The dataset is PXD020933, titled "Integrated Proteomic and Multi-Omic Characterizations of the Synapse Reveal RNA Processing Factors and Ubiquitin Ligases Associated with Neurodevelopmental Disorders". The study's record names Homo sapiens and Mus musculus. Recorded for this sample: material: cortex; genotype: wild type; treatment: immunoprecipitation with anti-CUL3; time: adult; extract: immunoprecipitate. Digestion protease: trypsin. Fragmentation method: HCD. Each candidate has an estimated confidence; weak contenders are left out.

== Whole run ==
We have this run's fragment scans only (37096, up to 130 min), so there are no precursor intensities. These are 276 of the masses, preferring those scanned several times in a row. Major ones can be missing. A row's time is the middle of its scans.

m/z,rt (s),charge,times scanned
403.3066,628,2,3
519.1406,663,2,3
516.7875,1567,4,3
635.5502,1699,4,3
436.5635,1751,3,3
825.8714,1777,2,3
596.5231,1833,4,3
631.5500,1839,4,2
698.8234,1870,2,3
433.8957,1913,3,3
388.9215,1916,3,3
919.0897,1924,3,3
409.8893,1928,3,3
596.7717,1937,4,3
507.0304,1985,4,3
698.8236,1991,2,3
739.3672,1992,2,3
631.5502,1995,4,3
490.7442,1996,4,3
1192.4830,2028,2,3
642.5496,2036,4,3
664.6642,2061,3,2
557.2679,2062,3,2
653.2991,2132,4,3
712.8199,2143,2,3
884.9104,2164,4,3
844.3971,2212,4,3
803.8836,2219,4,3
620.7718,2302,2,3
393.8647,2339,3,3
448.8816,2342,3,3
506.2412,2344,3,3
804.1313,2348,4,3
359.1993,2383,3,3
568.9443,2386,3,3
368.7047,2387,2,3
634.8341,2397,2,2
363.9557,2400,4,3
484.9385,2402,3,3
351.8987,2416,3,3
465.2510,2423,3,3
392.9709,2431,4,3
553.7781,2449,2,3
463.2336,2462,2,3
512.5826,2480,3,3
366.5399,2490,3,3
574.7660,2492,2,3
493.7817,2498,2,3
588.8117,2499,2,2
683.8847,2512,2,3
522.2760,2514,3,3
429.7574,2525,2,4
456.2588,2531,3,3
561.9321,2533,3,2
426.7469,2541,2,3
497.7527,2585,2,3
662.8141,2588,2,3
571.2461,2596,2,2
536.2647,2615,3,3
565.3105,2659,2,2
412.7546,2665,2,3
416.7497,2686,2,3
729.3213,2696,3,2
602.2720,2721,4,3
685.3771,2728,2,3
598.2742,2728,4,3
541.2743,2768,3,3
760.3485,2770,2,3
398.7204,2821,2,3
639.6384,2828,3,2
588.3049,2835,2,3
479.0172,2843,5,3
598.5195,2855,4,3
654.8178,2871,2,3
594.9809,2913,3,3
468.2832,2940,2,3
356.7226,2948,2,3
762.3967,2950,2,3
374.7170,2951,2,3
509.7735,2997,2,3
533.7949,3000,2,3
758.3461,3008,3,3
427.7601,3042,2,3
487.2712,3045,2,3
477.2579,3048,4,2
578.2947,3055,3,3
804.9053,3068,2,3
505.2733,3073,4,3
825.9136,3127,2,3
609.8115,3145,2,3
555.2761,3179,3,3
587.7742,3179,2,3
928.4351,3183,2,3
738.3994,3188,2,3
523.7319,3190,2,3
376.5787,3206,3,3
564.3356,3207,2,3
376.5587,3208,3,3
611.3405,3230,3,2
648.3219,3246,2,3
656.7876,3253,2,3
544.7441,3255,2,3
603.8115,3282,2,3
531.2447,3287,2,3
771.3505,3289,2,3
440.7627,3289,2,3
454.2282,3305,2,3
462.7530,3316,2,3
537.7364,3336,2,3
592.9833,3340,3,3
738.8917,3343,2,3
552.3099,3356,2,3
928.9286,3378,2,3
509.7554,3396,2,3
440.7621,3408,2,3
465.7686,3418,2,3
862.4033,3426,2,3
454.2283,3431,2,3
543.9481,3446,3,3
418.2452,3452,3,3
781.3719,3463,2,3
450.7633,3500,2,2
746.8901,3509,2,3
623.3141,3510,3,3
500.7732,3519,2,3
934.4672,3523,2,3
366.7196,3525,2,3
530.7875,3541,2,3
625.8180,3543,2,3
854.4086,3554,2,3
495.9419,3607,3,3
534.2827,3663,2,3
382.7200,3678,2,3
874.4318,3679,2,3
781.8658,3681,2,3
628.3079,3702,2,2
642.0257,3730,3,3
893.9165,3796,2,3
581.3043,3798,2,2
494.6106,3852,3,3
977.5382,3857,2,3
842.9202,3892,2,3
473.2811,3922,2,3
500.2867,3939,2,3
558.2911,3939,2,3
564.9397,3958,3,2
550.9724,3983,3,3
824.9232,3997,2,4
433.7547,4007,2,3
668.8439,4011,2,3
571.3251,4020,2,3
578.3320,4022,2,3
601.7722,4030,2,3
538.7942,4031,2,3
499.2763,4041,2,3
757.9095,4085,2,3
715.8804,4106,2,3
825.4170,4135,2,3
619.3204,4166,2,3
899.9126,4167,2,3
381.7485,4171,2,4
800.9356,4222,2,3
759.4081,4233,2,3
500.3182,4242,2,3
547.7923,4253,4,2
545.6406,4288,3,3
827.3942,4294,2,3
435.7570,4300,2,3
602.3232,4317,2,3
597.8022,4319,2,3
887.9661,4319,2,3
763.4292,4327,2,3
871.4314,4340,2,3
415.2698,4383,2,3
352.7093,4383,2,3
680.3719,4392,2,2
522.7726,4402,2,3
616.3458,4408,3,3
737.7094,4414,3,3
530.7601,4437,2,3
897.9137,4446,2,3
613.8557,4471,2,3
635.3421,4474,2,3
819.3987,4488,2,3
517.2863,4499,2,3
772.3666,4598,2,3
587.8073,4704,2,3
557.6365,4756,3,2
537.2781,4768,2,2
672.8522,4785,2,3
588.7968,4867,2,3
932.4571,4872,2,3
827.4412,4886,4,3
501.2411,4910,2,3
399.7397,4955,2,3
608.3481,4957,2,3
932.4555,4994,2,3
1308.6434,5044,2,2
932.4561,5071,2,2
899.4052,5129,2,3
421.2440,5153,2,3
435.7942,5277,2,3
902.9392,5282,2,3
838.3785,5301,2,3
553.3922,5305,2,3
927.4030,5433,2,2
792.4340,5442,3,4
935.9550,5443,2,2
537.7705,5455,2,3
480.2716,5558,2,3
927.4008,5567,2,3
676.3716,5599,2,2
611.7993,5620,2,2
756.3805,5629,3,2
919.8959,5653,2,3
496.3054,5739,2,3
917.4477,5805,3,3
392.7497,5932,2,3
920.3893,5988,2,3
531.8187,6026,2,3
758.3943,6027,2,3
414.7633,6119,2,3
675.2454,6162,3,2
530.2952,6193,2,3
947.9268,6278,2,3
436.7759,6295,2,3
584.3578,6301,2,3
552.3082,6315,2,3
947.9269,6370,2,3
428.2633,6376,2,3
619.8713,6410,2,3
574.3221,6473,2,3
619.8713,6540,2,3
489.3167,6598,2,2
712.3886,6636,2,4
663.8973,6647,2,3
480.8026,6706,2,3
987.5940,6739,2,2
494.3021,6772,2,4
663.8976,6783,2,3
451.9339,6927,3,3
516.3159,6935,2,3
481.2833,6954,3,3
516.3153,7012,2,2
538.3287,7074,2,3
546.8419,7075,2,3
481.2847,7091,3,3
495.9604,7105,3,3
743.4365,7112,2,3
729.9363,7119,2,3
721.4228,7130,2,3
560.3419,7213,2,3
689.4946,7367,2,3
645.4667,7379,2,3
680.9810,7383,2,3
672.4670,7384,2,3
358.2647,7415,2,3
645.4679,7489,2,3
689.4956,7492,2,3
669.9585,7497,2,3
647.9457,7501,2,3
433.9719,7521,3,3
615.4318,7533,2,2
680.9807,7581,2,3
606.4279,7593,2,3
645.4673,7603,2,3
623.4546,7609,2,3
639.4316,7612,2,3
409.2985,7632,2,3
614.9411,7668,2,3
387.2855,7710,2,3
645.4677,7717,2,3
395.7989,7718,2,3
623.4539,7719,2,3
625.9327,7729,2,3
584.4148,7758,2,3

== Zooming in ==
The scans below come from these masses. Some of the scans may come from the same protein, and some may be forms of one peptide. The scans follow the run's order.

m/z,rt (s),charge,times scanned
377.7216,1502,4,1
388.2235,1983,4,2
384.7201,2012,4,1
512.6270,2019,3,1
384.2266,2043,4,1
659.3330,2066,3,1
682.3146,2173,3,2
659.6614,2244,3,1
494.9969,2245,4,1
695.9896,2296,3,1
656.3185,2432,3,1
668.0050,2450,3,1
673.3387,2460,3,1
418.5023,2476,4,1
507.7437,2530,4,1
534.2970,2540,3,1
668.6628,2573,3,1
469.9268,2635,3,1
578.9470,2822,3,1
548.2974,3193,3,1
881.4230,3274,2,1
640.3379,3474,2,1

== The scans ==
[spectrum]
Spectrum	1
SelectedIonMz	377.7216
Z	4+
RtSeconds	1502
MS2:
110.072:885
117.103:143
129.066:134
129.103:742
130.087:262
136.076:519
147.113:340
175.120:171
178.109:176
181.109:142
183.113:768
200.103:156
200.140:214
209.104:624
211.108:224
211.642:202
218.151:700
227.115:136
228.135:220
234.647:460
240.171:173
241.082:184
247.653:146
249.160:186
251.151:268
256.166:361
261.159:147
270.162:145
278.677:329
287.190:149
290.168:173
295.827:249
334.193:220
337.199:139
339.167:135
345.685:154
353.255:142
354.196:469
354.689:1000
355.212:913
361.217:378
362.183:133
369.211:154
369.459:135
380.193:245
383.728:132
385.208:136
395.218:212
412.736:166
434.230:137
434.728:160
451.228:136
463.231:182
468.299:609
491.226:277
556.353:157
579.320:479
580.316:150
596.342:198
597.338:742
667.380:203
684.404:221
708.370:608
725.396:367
Assignment: KKLDAQVQELHAK
Chance of being right: 0.99
Lower-ranked matches: none
From: Myosin-10 (Myh10, Q61879)
Fragment matches:
110.072,immonium H
129.103,b2^2
130.087,y1-17
147.113,y1
178.109,y3^2
181.109,internal-HA-28
200.103,internal-AQ
200.140,y2-18
209.104,internal-HA
218.151,y2
228.135,internal-QV
240.171,b2-17
251.151,internal-LH
270.162,b5-17^2
278.677,b5^2
290.168,y5-18^2
334.193,b6-17^2
337.199,y3-18
353.255,b3-17
354.196,y6-18^2
354.689,y6-17^2
355.212,y3
362.183,internal-ELH-18
380.193,internal-ELH
383.728,b7-17^2
412.736,y7^2
451.228,internal-ELHA
468.299,y4
580.316,y5-17
597.338,y5
667.380,b6-17
684.404,b6
708.370,y6-17
725.396,y6

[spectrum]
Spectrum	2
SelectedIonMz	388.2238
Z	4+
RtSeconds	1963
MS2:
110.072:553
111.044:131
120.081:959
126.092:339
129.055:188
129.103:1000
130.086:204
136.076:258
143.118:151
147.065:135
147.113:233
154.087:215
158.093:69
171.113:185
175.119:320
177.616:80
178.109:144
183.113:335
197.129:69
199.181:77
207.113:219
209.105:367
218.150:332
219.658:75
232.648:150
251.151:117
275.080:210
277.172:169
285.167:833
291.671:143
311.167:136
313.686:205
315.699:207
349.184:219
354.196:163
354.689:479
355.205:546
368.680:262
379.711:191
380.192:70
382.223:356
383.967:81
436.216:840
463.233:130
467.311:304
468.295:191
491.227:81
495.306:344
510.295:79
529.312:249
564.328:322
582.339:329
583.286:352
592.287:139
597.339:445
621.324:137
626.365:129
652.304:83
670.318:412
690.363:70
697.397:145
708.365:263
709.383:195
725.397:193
Compared with scan 1, this peptide measures about 42.01 Da heavier. The peaks in common include scan 1's y1, y2, y3, y3^2, y4, y5 and y6.
Assignment: (+42.01)-KKLDAQVQELHAK
Chance of being right: 0.90
Lower-ranked matches: none
From: Myosin-10 (Myh10, Q61879)
Fragment matches:
110.072,immonium H
129.103,y1-18
130.086,y1-17
143.118,a1
147.113,y1
171.113,b1
178.109,y3^2
218.150,y2
354.196,y6-18^2
354.689,y6-17^2
355.205,y3
380.192,internal-ELH
383.967,prec-17^4
468.295,y4
510.295,b4-17
597.339,y5
708.365,y6-17
709.383,b6-17
725.397,y6

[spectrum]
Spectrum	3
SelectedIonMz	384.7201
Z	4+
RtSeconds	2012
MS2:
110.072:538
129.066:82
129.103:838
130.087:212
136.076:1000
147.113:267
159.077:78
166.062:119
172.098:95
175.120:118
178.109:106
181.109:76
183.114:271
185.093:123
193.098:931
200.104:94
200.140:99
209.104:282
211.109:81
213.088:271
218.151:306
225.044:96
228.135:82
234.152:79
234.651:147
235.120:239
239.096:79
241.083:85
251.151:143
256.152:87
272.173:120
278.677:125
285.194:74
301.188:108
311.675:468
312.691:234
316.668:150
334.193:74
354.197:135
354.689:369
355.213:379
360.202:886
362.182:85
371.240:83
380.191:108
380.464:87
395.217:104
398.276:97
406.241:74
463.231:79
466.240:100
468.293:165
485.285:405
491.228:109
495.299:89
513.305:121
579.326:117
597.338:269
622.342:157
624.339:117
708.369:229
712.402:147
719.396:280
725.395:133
Assignment: (+27.99)-KKLDAQVQELHAK
Chance of being right: 0.40
Lower-ranked matches: KK(+27.99)LDAQVQELHAK 0.25; K(+27.99)KLDAQVQELHAK 0.25
From: Myosin-10 (Myh10, Q61879)
Fragment matches for the leading candidate:
110.072,immonium H
129.103,a1
130.087,y1-17
147.113,y1
178.109,y3^2
200.140,y2-18
218.151,y2
234.651,y4^2
285.194,b2
354.197,y6-18^2
354.689,y6-17^2
355.213,y3
380.464,prec-17^4
398.276,b3
406.241,b7^2
468.293,y4
495.299,b4-18
513.305,b4
579.326,y5-18
597.338,y5
708.369,y6-17
712.402,b6
725.395,y6

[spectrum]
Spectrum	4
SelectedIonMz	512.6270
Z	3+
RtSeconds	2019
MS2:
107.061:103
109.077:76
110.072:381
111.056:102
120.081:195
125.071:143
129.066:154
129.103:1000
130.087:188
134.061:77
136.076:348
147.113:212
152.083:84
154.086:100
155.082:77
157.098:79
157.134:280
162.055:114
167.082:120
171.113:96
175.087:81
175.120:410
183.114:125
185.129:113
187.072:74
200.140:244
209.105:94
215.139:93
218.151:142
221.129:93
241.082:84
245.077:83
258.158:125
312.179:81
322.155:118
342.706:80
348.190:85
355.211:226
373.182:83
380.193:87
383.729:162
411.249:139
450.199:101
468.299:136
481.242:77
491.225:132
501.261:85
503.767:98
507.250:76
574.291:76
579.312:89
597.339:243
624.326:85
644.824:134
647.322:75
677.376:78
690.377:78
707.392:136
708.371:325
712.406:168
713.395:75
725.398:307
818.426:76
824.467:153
Against scan 1, the neutral mass is about 28.00 Da heavier. The peaks in common include that scan's y1, y2, y3, y4, y5 and y6. Shifted by that mass: scan 1's b6 to 712.406.
Assignment: (+27.99)-KKLDAQVQELHAK
Chance of being right: 0.50
Lower-ranked matches: K(+27.99)KLDAQVQELHAK 0.30
From: Myosin-10 (Myh10, Q61879)
Fragment matches for the leading candidate:
110.072,immonium H
129.103,a1
130.087,y1-17
147.113,y1
157.098,b1
187.072,internal-DA
200.140,y2-18
209.105,internal-HA
218.151,y2
348.190,b6-17^2
355.211,y3
380.193,internal-ELH
468.299,y4
503.767,y9-17^2
597.339,y5
707.392,y6-18
708.371,y6-17
712.406,b6
725.398,y6
824.467,y7

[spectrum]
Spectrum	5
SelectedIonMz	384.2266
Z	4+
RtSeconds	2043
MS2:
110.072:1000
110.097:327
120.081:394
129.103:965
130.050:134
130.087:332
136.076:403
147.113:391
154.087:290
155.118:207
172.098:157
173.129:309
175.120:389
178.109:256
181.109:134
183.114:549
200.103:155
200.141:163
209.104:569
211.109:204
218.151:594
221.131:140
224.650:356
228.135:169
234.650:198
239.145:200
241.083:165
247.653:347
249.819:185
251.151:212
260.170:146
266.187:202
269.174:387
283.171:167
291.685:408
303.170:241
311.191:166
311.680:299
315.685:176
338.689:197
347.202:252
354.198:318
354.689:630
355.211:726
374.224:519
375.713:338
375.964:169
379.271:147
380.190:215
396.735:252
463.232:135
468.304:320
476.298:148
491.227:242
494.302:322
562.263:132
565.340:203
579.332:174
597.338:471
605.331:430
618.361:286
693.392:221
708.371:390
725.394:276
Compared with scan 1, this peptide measures about 26.02 Da heavier. Recurring here: that scan's y1, y2, y3, y3^2, y5 and y6. Moved by the same mass, divided by the ion's charge: that scan's b5^2 to 291.685.
Assignment: (+26.02)-KKLDAQVQELHAK
Chance of being right: 0.90
Lower-ranked matches: none
From: Myosin-10 (Myh10, Q61879)
Fragment matches:
110.072,immonium H
129.103,y1-18
130.087,y1-17
147.113,y1
155.118,b1
178.109,y3^2
181.109,internal-HA-28
200.103,internal-AQ
200.141,y2-18
209.104,internal-HA
218.151,y2
228.135,internal-QV
234.650,y4^2
247.653,b4-17^2
251.151,internal-LH
266.187,b2-17
283.171,b5-17^2
291.685,b5^2
347.202,b6-17^2
354.198,y6-18^2
354.689,y6-17^2
355.211,y3
379.271,b3-17
396.735,b7-17^2
494.302,b4-17
565.340,b5-17
579.332,y5-18
597.338,y5
693.392,b6-17
708.371,y6-17
725.394,y6

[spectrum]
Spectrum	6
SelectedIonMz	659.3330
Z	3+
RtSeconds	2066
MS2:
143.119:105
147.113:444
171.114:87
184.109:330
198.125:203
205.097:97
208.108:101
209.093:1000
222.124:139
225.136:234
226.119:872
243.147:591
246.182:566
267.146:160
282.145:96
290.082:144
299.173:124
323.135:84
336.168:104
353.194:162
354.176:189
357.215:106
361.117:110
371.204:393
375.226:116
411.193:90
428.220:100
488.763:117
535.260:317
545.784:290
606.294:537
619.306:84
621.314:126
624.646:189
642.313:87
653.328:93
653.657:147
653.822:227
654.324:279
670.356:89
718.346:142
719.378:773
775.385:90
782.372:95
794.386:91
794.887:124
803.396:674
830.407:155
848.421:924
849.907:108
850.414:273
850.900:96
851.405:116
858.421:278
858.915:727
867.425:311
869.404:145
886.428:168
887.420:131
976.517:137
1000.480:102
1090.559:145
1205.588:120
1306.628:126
Assignment: NKQGLETDNKELAC(+57.02)EVK
Chance of being right: 0.99
Lower-ranked matches: none
From: Myosin-10 (Myh10, Q61879)
Fragment matches:
143.119,internal-GL-28
147.113,y1
171.114,internal-GL
225.136,b2-18
226.119,b2-17
243.147,b2
246.182,y2
290.082,internal-C(+57.02)E
299.173,internal-QGL
353.194,b3-18
354.176,b3-17
357.215,y3-18
361.117,internal-AC(+57.02)E
371.204,b3
375.226,y3
488.763,y8^2
535.260,y4
545.784,y9^2
606.294,y5
621.314,y16^3
653.328,prec-18^3
653.657,prec-17^3
653.822,y11^2
654.324,y11^2 isotope
670.356,b6
718.346,y12^2
719.378,y6
794.386,y14-18^2
794.887,y14-17^2
803.396,y14^2
830.407,y7-18
848.421,y7
858.421,y15-18^2
858.915,y15-17^2
867.425,y15^2
869.404,b8-17
886.428,b8
976.517,y8
1000.480,b9
1090.559,y9
1205.588,y10
1306.628,y11

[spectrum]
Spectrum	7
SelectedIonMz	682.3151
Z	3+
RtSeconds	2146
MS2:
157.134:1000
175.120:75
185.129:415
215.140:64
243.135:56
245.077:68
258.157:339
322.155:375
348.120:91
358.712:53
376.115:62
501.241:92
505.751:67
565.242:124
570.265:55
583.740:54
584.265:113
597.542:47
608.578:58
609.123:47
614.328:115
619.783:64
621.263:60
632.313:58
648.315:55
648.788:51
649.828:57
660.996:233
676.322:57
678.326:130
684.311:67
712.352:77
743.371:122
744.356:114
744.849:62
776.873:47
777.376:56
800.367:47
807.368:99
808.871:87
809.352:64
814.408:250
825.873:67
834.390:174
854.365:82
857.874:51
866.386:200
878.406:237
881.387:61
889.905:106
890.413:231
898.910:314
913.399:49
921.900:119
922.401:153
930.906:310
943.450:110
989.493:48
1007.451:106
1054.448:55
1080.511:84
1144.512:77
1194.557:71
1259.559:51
Assignment: ALEDETKNHEAQ(+0.98)IQDM(+15.99)R
Chance of being right: 0.99
Lower-ranked matches: none
From: Myosin-10 (Myh10, Q61879)
Fragment matches:
157.134,a2
175.120,y1
185.129,b2
215.140,internal-LE-28
243.135,internal-LE
245.077,internal-ED
258.157,y2-64
322.155,y2
501.241,y4-64
565.242,y4
584.265,b10^2
614.328,y5-64
619.783,b11^2
621.263,y10-17^2
678.326,y5
684.311,b12^2
712.352,y12-64^2
743.371,y6-64
744.356,y12^2
776.873,y13-64^2
777.376,y13-64^2 isotope
800.367,y13-17^2
807.368,y6
808.871,y13^2
814.408,y7-64
834.390,y14-64^2
857.874,y14-17^2
866.386,y14^2
878.406,y7
898.910,y15-64^2
921.900,y15-18^2
922.401,y15-17^2
930.906,y15^2
943.450,y8-64
1007.451,y8
1080.511,y9-64
1144.512,y9
1194.557,y10-64

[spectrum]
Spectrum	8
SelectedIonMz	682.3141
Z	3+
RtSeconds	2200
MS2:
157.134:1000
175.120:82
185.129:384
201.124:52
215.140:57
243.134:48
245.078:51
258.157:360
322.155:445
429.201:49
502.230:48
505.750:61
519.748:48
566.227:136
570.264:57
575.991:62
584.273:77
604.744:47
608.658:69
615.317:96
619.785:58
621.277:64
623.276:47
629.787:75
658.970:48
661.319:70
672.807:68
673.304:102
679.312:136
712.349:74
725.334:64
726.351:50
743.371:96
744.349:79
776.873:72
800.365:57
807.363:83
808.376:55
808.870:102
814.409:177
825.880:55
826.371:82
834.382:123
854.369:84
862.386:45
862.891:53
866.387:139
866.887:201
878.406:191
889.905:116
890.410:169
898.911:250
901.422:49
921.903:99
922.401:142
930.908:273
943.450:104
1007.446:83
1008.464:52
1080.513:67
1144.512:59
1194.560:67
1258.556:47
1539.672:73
The same precursor as scan 7. A modification may sit on another residue here, which would move the fragments between the two sites. The peaks in common include scan 7's y6, y7, y8, y9, y12^2, y13^2, y14^2 and y15^2.
Assignment: ALEDETKNHEAQIQ(+0.98)DM(+15.99)R
Chance of being right: 0.95
Lower-ranked matches: none
From: Myosin-10 (Myh10, Q61879)
Fragment matches:
157.134,a2
175.120,y1
185.129,b2
215.140,internal-LE-28
243.134,internal-LE
245.078,internal-ED
258.157,y2-64
322.155,y2
429.201,b4
502.230,y4-64
519.748,b9^2
566.227,y4
584.273,b10^2
619.785,b11^2
629.787,y10^2
679.312,y5
712.349,y12-64^2
743.371,y6-64
744.349,y12^2
776.873,y13-64^2
800.365,y13-17^2
807.363,y6
808.870,y13^2
814.409,y7-64
834.382,y14-64^2
862.386,b15^2
862.891,b15^2 isotope
866.387,y14^2
866.887,y14^2 isotope
878.406,y7
898.911,y15-64^2
901.422,b8
921.903,y15-18^2
922.401,y15-17^2
930.908,y15^2
943.450,y8-64
1007.446,y8
1080.513,y9-64
1144.512,y9
1194.560,y10-64
1258.556,y10

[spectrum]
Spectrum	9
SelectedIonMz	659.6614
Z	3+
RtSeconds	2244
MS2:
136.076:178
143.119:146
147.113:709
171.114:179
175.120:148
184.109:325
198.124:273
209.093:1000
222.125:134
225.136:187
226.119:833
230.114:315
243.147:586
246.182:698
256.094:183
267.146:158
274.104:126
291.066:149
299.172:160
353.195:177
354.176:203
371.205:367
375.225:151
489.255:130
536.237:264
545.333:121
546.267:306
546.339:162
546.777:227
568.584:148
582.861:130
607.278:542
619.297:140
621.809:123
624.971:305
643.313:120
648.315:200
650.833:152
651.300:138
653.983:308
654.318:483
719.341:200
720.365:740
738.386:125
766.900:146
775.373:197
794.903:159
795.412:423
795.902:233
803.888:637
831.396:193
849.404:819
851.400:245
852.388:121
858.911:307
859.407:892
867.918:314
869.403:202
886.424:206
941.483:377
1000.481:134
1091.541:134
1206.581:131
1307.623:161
Assignment: unidentified

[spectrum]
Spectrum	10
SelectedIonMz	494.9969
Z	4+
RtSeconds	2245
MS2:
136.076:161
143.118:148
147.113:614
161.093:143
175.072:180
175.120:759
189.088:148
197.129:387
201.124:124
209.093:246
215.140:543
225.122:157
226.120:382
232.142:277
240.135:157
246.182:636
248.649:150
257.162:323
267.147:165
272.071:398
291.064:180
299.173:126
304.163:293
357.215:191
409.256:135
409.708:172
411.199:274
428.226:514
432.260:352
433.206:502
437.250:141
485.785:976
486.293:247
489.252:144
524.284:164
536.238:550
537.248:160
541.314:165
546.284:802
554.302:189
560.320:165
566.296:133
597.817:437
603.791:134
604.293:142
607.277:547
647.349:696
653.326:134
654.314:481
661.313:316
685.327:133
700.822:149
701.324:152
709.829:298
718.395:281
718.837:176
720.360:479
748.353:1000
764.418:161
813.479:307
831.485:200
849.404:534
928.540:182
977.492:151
Assignment: none found

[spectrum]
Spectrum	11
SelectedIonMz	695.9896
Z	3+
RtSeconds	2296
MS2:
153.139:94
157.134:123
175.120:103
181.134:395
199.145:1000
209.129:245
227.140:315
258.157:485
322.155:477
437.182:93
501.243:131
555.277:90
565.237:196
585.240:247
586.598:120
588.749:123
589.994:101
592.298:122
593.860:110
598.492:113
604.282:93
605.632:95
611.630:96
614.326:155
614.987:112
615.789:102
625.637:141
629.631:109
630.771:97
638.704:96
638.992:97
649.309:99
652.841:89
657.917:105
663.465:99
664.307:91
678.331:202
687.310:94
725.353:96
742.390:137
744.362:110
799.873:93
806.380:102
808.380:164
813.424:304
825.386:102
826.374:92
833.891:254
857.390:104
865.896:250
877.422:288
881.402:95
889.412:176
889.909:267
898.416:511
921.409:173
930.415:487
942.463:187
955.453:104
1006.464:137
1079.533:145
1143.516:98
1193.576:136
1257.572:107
Against scan 7, this peptide measures about 41.02 Da heavier. The peaks in common include that scan's y1, y2, y4 and y5.
Assignment: (+42.01)-ALEDETKNHEAQIQDM(+15.99)R
Chance of being right: 0.80
Lower-ranked matches: none
From: Myosin-10 (Myh10, Q61879), if the peptide is right
Fragment matches:
175.120,y1
199.145,a2
209.129,b2-18
227.140,b2
258.157,y2-64
322.155,y2
437.182,y3
501.243,y4-64
565.237,y4
614.326,y5-64
678.331,y5
742.390,y6-64
799.873,y13-17^2
806.380,y6
808.380,y13^2
813.424,y7-64
825.386,b14^2
833.891,y14-64^2
865.896,y14^2
877.422,y7
898.416,y15-64^2
921.409,y15-18^2
930.415,y15^2
942.463,y8-64
1006.464,y8
1079.533,y9-64
1143.516,y9
1193.576,y10-64
1257.572,y10

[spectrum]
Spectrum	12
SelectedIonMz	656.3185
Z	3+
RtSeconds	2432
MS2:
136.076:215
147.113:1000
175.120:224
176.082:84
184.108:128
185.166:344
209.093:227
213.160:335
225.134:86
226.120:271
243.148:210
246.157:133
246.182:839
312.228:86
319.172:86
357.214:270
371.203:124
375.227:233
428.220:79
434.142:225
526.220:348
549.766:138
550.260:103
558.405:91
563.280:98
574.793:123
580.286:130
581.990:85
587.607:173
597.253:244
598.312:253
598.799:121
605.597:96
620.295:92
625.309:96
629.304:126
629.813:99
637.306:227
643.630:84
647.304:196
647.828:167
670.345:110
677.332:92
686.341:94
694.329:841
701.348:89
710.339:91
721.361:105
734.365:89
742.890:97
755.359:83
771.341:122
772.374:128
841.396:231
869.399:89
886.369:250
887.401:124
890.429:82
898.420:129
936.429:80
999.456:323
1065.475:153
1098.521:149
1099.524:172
Relative to scan 6, this peptide measures about 9.04 Da lighter. The peaks in common include scan 6's b2, b3, b6, y1, y2 and y3. Shifted by that mass: scan 6's y4 to 526.220, y5 to 597.253, y6 to 710.339.
Assignment: NKQGLETDNKELAC(+47.98)EVK
Chance of being right: 0.90
Lower-ranked matches: none
From: Myosin-10 (Myh10, Q61879)
Fragment matches:
147.113,y1
225.134,b2-18
226.120,b2-17
243.148,b2
246.182,y2
357.214,y3-18
371.203,b3
375.227,y3
428.220,b4
526.220,y4
597.253,y5
620.295,b11-18^2
629.304,b11^2
670.345,b6
677.332,b12-17^2
710.339,y6
721.361,b13^2
869.399,b8-17

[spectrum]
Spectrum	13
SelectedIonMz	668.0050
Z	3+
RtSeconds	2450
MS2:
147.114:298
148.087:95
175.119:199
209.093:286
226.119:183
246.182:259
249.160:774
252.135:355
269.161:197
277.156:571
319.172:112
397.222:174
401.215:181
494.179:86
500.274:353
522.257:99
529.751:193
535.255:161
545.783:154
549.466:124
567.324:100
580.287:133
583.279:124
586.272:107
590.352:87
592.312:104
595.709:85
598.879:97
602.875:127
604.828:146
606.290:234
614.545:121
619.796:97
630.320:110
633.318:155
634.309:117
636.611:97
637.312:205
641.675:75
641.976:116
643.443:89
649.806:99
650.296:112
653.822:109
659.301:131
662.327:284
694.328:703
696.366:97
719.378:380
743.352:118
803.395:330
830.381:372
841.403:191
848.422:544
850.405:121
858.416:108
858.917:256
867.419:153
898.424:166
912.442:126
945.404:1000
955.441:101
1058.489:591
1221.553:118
Against scan 6, the neutral mass is about 26.02 Da heavier. The peaks in common include scan 6's y4, y5, y6, y7, y9^2, y11^2, y14^2 and y15^2. Moved by the same mass: scan 6's b2 to 269.161, b3 to 397.222, b6 to 696.366, b8 to 912.442.
Assignment: (+26.02)-NKQGLETDNKELAC(+57.02)EVK
Chance of being right: 0.80
Lower-ranked matches: none
From: Myosin-10 (Myh10, Q61879), if the peptide is right
Fragment matches:
147.114,y1
246.182,y2
252.135,b2-17
269.161,b2
397.222,b3
535.255,y4
545.783,y9^2
567.324,b5
606.290,y5
633.318,b11-18^2
653.822,y11^2
662.327,prec-17^3
696.366,b6
719.378,y6
803.395,y14^2
848.422,y7
858.416,y15-18^2
858.917,y15-17^2
867.419,y15^2
912.442,b8

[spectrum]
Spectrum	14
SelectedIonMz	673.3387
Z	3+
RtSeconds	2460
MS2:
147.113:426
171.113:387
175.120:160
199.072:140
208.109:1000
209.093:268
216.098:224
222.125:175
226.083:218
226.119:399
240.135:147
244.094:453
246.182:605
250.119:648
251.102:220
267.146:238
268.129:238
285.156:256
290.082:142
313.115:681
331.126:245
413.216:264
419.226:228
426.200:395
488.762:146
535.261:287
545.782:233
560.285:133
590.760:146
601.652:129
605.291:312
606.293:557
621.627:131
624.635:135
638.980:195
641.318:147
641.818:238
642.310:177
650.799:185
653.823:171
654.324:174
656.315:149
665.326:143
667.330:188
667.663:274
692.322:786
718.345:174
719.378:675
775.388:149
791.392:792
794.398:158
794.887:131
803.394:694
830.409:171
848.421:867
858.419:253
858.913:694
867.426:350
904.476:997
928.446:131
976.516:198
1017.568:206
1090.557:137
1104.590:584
Relative to scan 6, this peptide measures about 42.02 Da heavier. Shared peaks include that scan's y8, y8^2, y9, y9^2, y11^2, y12^2, y14^2 and y15^2. Shifted by that mass: that scan's b2 to 285.156, b3 to 413.216, b8 to 928.446.
Assignment: (+42.01)-NKQGLETDNKELAC(+57.02)EVK
Chance of being right: 0.90
Lower-ranked matches: none
From: Myosin-10 (Myh10, Q61879)
Fragment matches:
147.113,y1
171.113,internal-GL
246.182,y2
267.146,b2-18
268.129,y4^2
285.156,b2
290.082,internal-C(+57.02)E
313.115,internal-TDN-18
331.126,internal-TDN
413.216,b3
488.762,y8^2
535.261,y4
545.782,y9^2
606.293,y5
653.823,y11^2
654.324,y11^2 isotope
667.330,prec-18^3
667.663,prec-17^3
718.345,y12^2
719.378,y6
794.398,y14-18^2
794.887,y14-17^2
803.394,y14^2
830.409,y7-18
848.421,y7
858.419,y15-18^2
858.913,y15-17^2
867.426,y15^2
928.446,b8
976.516,y8
1090.557,y9

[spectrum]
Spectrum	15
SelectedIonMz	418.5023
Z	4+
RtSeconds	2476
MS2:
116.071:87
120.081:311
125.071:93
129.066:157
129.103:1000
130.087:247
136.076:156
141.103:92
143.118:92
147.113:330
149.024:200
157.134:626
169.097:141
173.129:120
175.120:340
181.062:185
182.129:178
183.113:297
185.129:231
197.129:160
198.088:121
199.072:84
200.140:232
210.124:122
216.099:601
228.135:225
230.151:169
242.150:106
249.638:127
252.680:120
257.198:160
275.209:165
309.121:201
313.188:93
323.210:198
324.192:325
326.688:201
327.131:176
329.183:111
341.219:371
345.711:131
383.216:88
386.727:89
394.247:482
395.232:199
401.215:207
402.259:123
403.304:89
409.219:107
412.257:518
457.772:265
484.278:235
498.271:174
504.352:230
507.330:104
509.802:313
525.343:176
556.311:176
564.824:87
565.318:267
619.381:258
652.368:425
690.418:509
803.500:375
Assignment: QVLALQSQLADTKKK
Chance of being right: 0.99
Lower-ranked matches: none
From: Myosin-10 (Myh10, Q61879)
Fragment matches:
129.103,y1-18
130.087,y1-17
147.113,y1
157.134,internal-LA-28
185.129,internal-LA
198.088,internal-QS-18
200.140,a2
210.124,b2-18
216.099,internal-QS
228.135,b2
230.151,internal-TK
242.150,internal-LQ
252.680,y4^2
257.198,y2-18
275.209,y2
313.188,internal-ALQ
323.210,b3-18
324.192,b3-17
329.183,internal-LQS
341.219,b3
345.711,y6^2
394.247,b4-18
395.232,b4-17
402.259,y7^2
403.304,y3
412.257,b4
457.772,y8-17^2
504.352,y4
507.330,b5-18
509.802,y9^2
525.343,b5
564.824,y10-18^2
565.318,y10-17^2
619.381,y5
690.418,y6
803.500,y7

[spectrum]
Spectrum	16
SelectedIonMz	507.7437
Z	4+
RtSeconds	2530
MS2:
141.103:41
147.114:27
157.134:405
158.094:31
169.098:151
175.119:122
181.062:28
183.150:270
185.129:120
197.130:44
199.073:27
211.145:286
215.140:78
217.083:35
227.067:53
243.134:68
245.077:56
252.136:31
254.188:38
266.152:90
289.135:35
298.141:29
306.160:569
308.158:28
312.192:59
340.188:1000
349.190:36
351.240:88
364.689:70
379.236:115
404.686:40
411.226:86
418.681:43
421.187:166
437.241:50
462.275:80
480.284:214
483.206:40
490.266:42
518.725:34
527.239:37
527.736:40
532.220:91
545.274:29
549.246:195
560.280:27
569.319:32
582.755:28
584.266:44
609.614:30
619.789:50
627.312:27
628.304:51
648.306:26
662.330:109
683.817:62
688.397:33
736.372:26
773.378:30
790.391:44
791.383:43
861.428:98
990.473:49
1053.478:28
Against scan 8, the neutral mass is about 16.97 Da lighter. Shared peaks include that scan's b2, b10^2, b11^2 and y1. Moved by the same mass: that scan's y4 to 549.246, y5 to 662.330, y6 to 790.391, y7 to 861.428, y8 to 990.473.
Assignment: ALEDETKNHEAQIQDMR
Chance of being right: 0.99
Lower-ranked matches: none
From: Myosin-10 (Myh10, Q61879)
Fragment matches:
157.134,a2
158.094,y1-17
175.119,y1
185.129,b2
289.135,y2-17
306.160,y2
421.187,y3
532.220,y4-17
549.246,y4
584.266,b10^2
619.789,b11^2
662.330,y5
683.817,b12^2
790.391,y6
791.383,y13-18^2
861.428,y7
990.473,y8

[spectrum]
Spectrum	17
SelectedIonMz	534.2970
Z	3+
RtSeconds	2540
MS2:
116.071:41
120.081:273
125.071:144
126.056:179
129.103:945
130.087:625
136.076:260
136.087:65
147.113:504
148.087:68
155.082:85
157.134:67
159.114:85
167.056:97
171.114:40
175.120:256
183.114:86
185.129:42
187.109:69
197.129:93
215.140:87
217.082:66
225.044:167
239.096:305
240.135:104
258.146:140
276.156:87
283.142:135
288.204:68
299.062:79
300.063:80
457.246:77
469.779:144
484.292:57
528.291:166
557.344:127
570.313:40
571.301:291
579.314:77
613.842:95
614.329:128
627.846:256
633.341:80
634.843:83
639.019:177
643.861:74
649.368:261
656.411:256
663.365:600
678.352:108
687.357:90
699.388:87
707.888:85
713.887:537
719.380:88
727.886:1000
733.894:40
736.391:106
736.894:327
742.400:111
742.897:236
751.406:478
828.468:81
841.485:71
Assignment: VSEGDRLRVELAEK
Chance of being right: 0.99
Lower-ranked matches: none
From: Myosin-10 (Myh10, Q61879)
Fragment matches:
129.103,y1-18
130.087,y1-17
147.113,y1
157.134,internal-LA-28
159.114,a2
185.129,internal-LA
187.109,b2
217.082,internal-SE
258.146,y2-18
276.156,y2
457.246,b8^2
528.291,prec-18^3
557.344,y9^2
571.301,b10^2
627.846,b11^2
663.365,b12^2
707.888,y12^2
719.380,b13-17^2
727.886,b13^2
742.400,y13-18^2
742.897,y13-17^2
751.406,y13^2

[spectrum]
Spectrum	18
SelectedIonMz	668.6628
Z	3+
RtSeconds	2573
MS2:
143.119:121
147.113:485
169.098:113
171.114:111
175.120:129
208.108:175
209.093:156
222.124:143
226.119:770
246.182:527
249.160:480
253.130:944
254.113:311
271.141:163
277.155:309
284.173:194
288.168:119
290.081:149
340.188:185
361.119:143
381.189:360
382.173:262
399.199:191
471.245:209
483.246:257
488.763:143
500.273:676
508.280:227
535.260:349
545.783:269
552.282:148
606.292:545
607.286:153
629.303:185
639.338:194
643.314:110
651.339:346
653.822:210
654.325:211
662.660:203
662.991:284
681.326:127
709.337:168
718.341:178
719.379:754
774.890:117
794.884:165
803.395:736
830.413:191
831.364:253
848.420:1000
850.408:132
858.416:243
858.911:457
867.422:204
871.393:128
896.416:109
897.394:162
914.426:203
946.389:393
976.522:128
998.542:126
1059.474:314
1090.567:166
Relative to scan 6, this peptide measures about 27.99 Da heavier. The peaks in common include scan 6's y8, y8^2, y9, y9^2, y11^2, y12^2, y14^2 and y15^2. Shifted by that mass: scan 6's b2 to 271.141, b3 to 399.199, b8 to 914.426.
Assignment: (+27.99)-NKQGLETDNKELAC(+57.02)EVK
Chance of being right: 0.90
Lower-ranked matches: none
From: Myosin-10 (Myh10, Q61879)
Fragment matches:
143.119,internal-GL-28
147.113,y1
171.114,internal-GL
246.182,y2
253.130,b2-18
254.113,b2-17
271.141,b2
290.081,internal-C(+57.02)E
361.119,internal-AC(+57.02)E
381.189,b3-18
382.173,b3-17
399.199,b3
488.763,y8^2
535.260,y4
545.783,y9^2
552.282,b5-17
606.292,y5
643.314,b11^2
653.822,y11^2
654.325,y11^2 isotope
662.660,prec-18^3
662.991,prec-17^3
681.326,b6-17
709.337,y12-18^2
718.341,y12^2
719.379,y6
774.890,y13^2
794.884,y14-17^2
803.395,y14^2
830.413,y7-18
848.420,y7
858.416,y15-18^2
858.911,y15-17^2
867.422,y15^2
871.393,b15-17^2
896.416,b8-18
897.394,b8-17
914.426,b8
976.522,y8
1090.567,y9

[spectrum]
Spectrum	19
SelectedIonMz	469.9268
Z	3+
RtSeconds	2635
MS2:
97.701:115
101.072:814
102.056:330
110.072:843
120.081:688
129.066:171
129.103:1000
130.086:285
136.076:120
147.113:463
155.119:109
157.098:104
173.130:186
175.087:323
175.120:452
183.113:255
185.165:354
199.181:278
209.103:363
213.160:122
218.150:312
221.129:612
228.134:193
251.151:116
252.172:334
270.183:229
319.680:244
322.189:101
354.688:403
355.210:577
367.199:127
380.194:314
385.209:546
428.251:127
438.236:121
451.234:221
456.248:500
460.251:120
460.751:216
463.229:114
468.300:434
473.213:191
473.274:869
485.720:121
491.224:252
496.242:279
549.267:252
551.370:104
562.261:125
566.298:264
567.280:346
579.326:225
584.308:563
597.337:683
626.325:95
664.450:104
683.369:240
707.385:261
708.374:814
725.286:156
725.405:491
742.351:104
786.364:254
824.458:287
Against scan 1, the neutral mass is about 100.10 Da lighter. Shared peaks include scan 1's y1, y2, y3, y4, y5 and y6. Moved by the same mass: that scan's b6 to 584.308 (b5 here).
Assignment: (+27.99)-KLDAQVQELHAK
Chance of being right: 0.90
Lower-ranked matches: none
From: Myosin-10 (Myh10, Q61879)
Fragment matches:
101.072,immonium Q
102.056,immonium E
110.072,immonium H
129.103,a1
130.086,y1-17
147.113,y1
157.098,b1
209.103,internal-HA
218.150,y2
228.134,internal-QV
251.151,internal-LH
252.172,b2-18
270.183,b2
322.189,internal-LHA
354.688,y6-17^2
355.210,y3
367.199,b3-18
380.194,internal-ELH
385.209,b3
428.251,a4
438.236,b4-18
451.234,internal-ELHA
456.248,b4
468.300,y4
566.298,b5-18
567.280,b5-17
579.326,y5-18
584.308,b5
597.337,y5
683.369,b6
707.385,y6-18
708.374,y6-17
725.405,y6
824.458,y7

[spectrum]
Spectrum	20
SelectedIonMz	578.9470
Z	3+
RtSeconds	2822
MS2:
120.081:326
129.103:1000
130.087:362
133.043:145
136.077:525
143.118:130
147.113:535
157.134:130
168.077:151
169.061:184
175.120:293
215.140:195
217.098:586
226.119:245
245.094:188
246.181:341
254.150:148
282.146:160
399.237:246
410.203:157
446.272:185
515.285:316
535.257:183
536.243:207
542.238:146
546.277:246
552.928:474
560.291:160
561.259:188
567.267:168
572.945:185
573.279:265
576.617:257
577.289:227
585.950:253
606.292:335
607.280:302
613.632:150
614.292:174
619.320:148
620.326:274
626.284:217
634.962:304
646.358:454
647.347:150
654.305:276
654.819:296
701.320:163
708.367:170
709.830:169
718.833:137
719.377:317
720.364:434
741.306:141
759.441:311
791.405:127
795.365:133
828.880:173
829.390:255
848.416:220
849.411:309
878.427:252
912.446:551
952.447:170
Compared with scan 6, this peptide measures about 241.16 Da lighter. The peaks in common include that scan's y1, y2, y4, y5, y6 and y7.
Assignment: QGLETDN(+0.98)KELAC(+57.02)EVK
Chance of being right: 0.95
Lower-ranked matches: none
From: Myosin-10 (Myh10, Q61879)
Fragment matches:
129.103,y1-18
130.087,y1-17
133.043,immonium C(cam)
147.113,y1
168.077,b2-18
169.061,b2-17
246.181,y2
282.146,b3-17
410.203,b4-18
535.257,y4
546.277,y9^2
572.945,prec-18^3
573.279,prec-18^3 isotope
606.292,y5
626.284,b6-18
654.305,y11^2
709.830,y12-18^2
718.833,y12^2
719.377,y6
741.306,b7-18
795.365,y14-17^2
848.416,y7

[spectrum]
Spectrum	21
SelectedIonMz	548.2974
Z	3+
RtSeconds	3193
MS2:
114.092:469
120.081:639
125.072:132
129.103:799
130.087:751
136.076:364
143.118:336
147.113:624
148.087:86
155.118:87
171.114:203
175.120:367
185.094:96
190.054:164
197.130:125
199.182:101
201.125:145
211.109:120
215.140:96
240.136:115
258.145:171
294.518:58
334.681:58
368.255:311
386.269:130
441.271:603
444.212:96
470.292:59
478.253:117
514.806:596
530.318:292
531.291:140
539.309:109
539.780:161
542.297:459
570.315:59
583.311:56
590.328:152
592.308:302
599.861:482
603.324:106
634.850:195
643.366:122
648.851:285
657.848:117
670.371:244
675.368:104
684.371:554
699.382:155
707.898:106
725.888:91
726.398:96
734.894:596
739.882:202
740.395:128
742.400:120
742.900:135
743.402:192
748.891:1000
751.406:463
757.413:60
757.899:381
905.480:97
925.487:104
Relative to scan 17, this peptide measures about 42.00 Da heavier. Shared peaks include scan 17's y1 and y13^2. Shifted by that mass, divided by the ion's charge: scan 17's b8^2 to 478.253, b10^2 to 592.308, b11^2 to 648.851, b12^2 to 684.371, b13^2 to 748.891.
Assignment: (+42.01)-VSEGDRLRVELAEK
Chance of being right: 0.90
Lower-ranked matches: none
From: Myosin-10 (Myh10, Q61879)
Fragment matches:
114.092,a1
129.103,y1-18
130.087,y1-17
147.113,y1
201.125,a2
211.109,b2-18
258.145,y2-18
470.292,y8-18^2
478.253,b8^2
542.297,prec-18^3
592.308,b10^2
634.850,y11-17^2
643.366,y11^2
648.851,b11^2
675.368,b12-18^2
684.371,b12^2
699.382,y12-17^2
739.882,b13-18^2
742.400,y13-18^2
742.900,y13-18^2 isotope
743.402,y13-18^2 2nd isotope
748.891,b13^2
751.406,y13^2

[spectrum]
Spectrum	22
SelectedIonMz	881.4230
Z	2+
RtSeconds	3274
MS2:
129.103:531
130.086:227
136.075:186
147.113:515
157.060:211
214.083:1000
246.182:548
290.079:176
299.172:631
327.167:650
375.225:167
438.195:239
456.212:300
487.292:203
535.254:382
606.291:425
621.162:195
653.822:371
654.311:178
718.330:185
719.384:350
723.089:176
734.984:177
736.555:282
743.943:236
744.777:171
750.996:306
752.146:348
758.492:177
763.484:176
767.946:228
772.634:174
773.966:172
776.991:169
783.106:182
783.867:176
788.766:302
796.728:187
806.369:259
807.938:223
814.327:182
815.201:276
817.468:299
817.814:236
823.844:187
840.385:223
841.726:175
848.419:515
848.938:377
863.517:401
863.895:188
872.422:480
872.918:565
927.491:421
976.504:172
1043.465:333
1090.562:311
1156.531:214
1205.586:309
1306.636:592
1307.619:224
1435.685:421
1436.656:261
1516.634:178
Compared with scan 18, this peptide measures about 242.14 Da lighter. The peaks in common include that scan's y4, y5, y6, y7, y8, y9, y11^2 and y12^2. Shifted by that mass: that scan's b3 to 157.060 (b1 here).
Assignment: (+27.99)-QGLETDNKELAC(+57.02)EVK
Chance of being right: 0.90
Lower-ranked matches: none
From: Myosin-10 (Myh10, Q61879)
Fragment matches:
129.103,y1-18
130.086,y1-17
147.113,y1
157.060,b1
214.083,b2
246.182,y2
290.079,internal-C(+57.02)E
299.172,a3
327.167,b3
375.225,y3
438.195,b4-18
456.212,b4
535.254,y4
606.291,y5
653.822,y11^2
718.330,y12^2
719.384,y6
848.419,y7
872.422,prec-18^2
872.918,prec-17^2
976.504,y8
1043.465,b9
1090.562,y9
1205.586,y10
1306.636,y11
1435.685,y12

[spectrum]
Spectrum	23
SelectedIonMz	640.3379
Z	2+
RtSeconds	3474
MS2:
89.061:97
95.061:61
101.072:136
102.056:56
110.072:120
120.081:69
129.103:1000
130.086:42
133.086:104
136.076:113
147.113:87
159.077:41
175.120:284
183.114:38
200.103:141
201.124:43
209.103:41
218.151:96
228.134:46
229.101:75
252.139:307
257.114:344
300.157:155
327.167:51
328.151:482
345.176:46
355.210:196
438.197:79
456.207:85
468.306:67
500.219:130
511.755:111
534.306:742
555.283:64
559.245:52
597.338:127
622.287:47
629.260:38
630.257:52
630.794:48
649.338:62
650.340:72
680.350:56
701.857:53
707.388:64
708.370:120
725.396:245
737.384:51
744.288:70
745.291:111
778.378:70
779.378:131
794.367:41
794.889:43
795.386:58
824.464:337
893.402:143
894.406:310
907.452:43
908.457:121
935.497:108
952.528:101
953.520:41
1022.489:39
Compared with scan 19, the neutral mass is about 128.10 Da lighter. Recurring here: scan 19's y1, y2, y3, y5, y6 and y7. Shifted by that mass: that scan's b3 to 257.114 (b2 here), b4 to 328.151 (b3 here), b5 to 456.207 (b4 here), b6 to 555.283 (b5 here).
Assignment: (+27.99)-LDAQVQELHAK
Chance of being right: 0.90
Lower-ranked matches: none
From: Myosin-10 (Myh10, Q61879)
Fragment matches:
101.072,immonium Q
102.056,immonium E
110.072,immonium H
129.103,y1-18
130.086,y1-17
147.113,y1
201.124,y2-17
218.151,y2
257.114,b2
300.157,a3
328.151,b3
355.210,y3
438.197,b4-18
456.207,b4
555.283,b5
597.338,y5
707.388,y6-18
708.370,y6-17
725.396,y6
794.367,b7-18
824.464,y7
907.452,b8-18
935.497,y8-17
952.528,y8

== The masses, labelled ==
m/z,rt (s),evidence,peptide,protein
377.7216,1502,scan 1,KKLDAQVQELHAK,Myh10
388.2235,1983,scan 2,(+42.01)-KKLDAQVQELHAK,Myh10
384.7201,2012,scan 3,(+27.99)-KKLDAQVQELHAK (site uncertain),Myh10
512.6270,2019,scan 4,(+27.99)-KKLDAQVQELHAK (site uncertain),Myh10
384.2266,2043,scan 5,(+26.02)-KKLDAQVQELHAK,Myh10
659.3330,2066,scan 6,NKQGLETDNKELAC(+57.02)EVK,Myh10
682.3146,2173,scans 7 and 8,ALEDETKNHEAQ(+0.98)IQDM(+15.99)R,Myh10
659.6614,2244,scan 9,unknown,-
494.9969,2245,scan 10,unknown,-
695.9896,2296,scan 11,(+42.01)-ALEDETKNHEAQIQDM(+15.99)R (uncertain),"Myh10, if the peptide is right"
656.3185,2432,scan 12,NKQGLETDNKELAC(+47.98)EVK,Myh10
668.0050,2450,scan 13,(+26.02)-NKQGLETDNKELAC(+57.02)EVK (uncertain),"Myh10, if the peptide is right"
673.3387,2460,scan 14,(+42.01)-NKQGLETDNKELAC(+57.02)EVK,Myh10
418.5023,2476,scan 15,QVLALQSQLADTKKK,Myh10
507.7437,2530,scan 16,ALEDETKNHEAQIQDMR,Myh10
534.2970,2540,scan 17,VSEGDRLRVELAEK,Myh10
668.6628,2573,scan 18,(+27.99)-NKQGLETDNKELAC(+57.02)EVK,Myh10
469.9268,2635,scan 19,(+27.99)-KLDAQVQELHAK,Myh10
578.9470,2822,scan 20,QGLETDN(+0.98)KELAC(+57.02)EVK,Myh10
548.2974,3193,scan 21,(+42.01)-VSEGDRLRVELAEK,Myh10
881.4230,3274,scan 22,(+27.99)-QGLETDNKELAC(+57.02)EVK,Myh10
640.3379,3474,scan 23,(+27.99)-LDAQVQELHAK,Myh10

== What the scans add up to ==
- Scans 1, 2, 3, 4, 5, 6, 7, 8, 12, 14, 15, 16, 17, 18, 19, 20, 21, 22 and 23: 8 peptides of Myosin-10 (Myh10, Q61879). These scans cover residues 1182-1198, 1225-1241, 1255-1281 and 1365-1379 of its 1976 residues. Scans 11 and 13 may belong here too.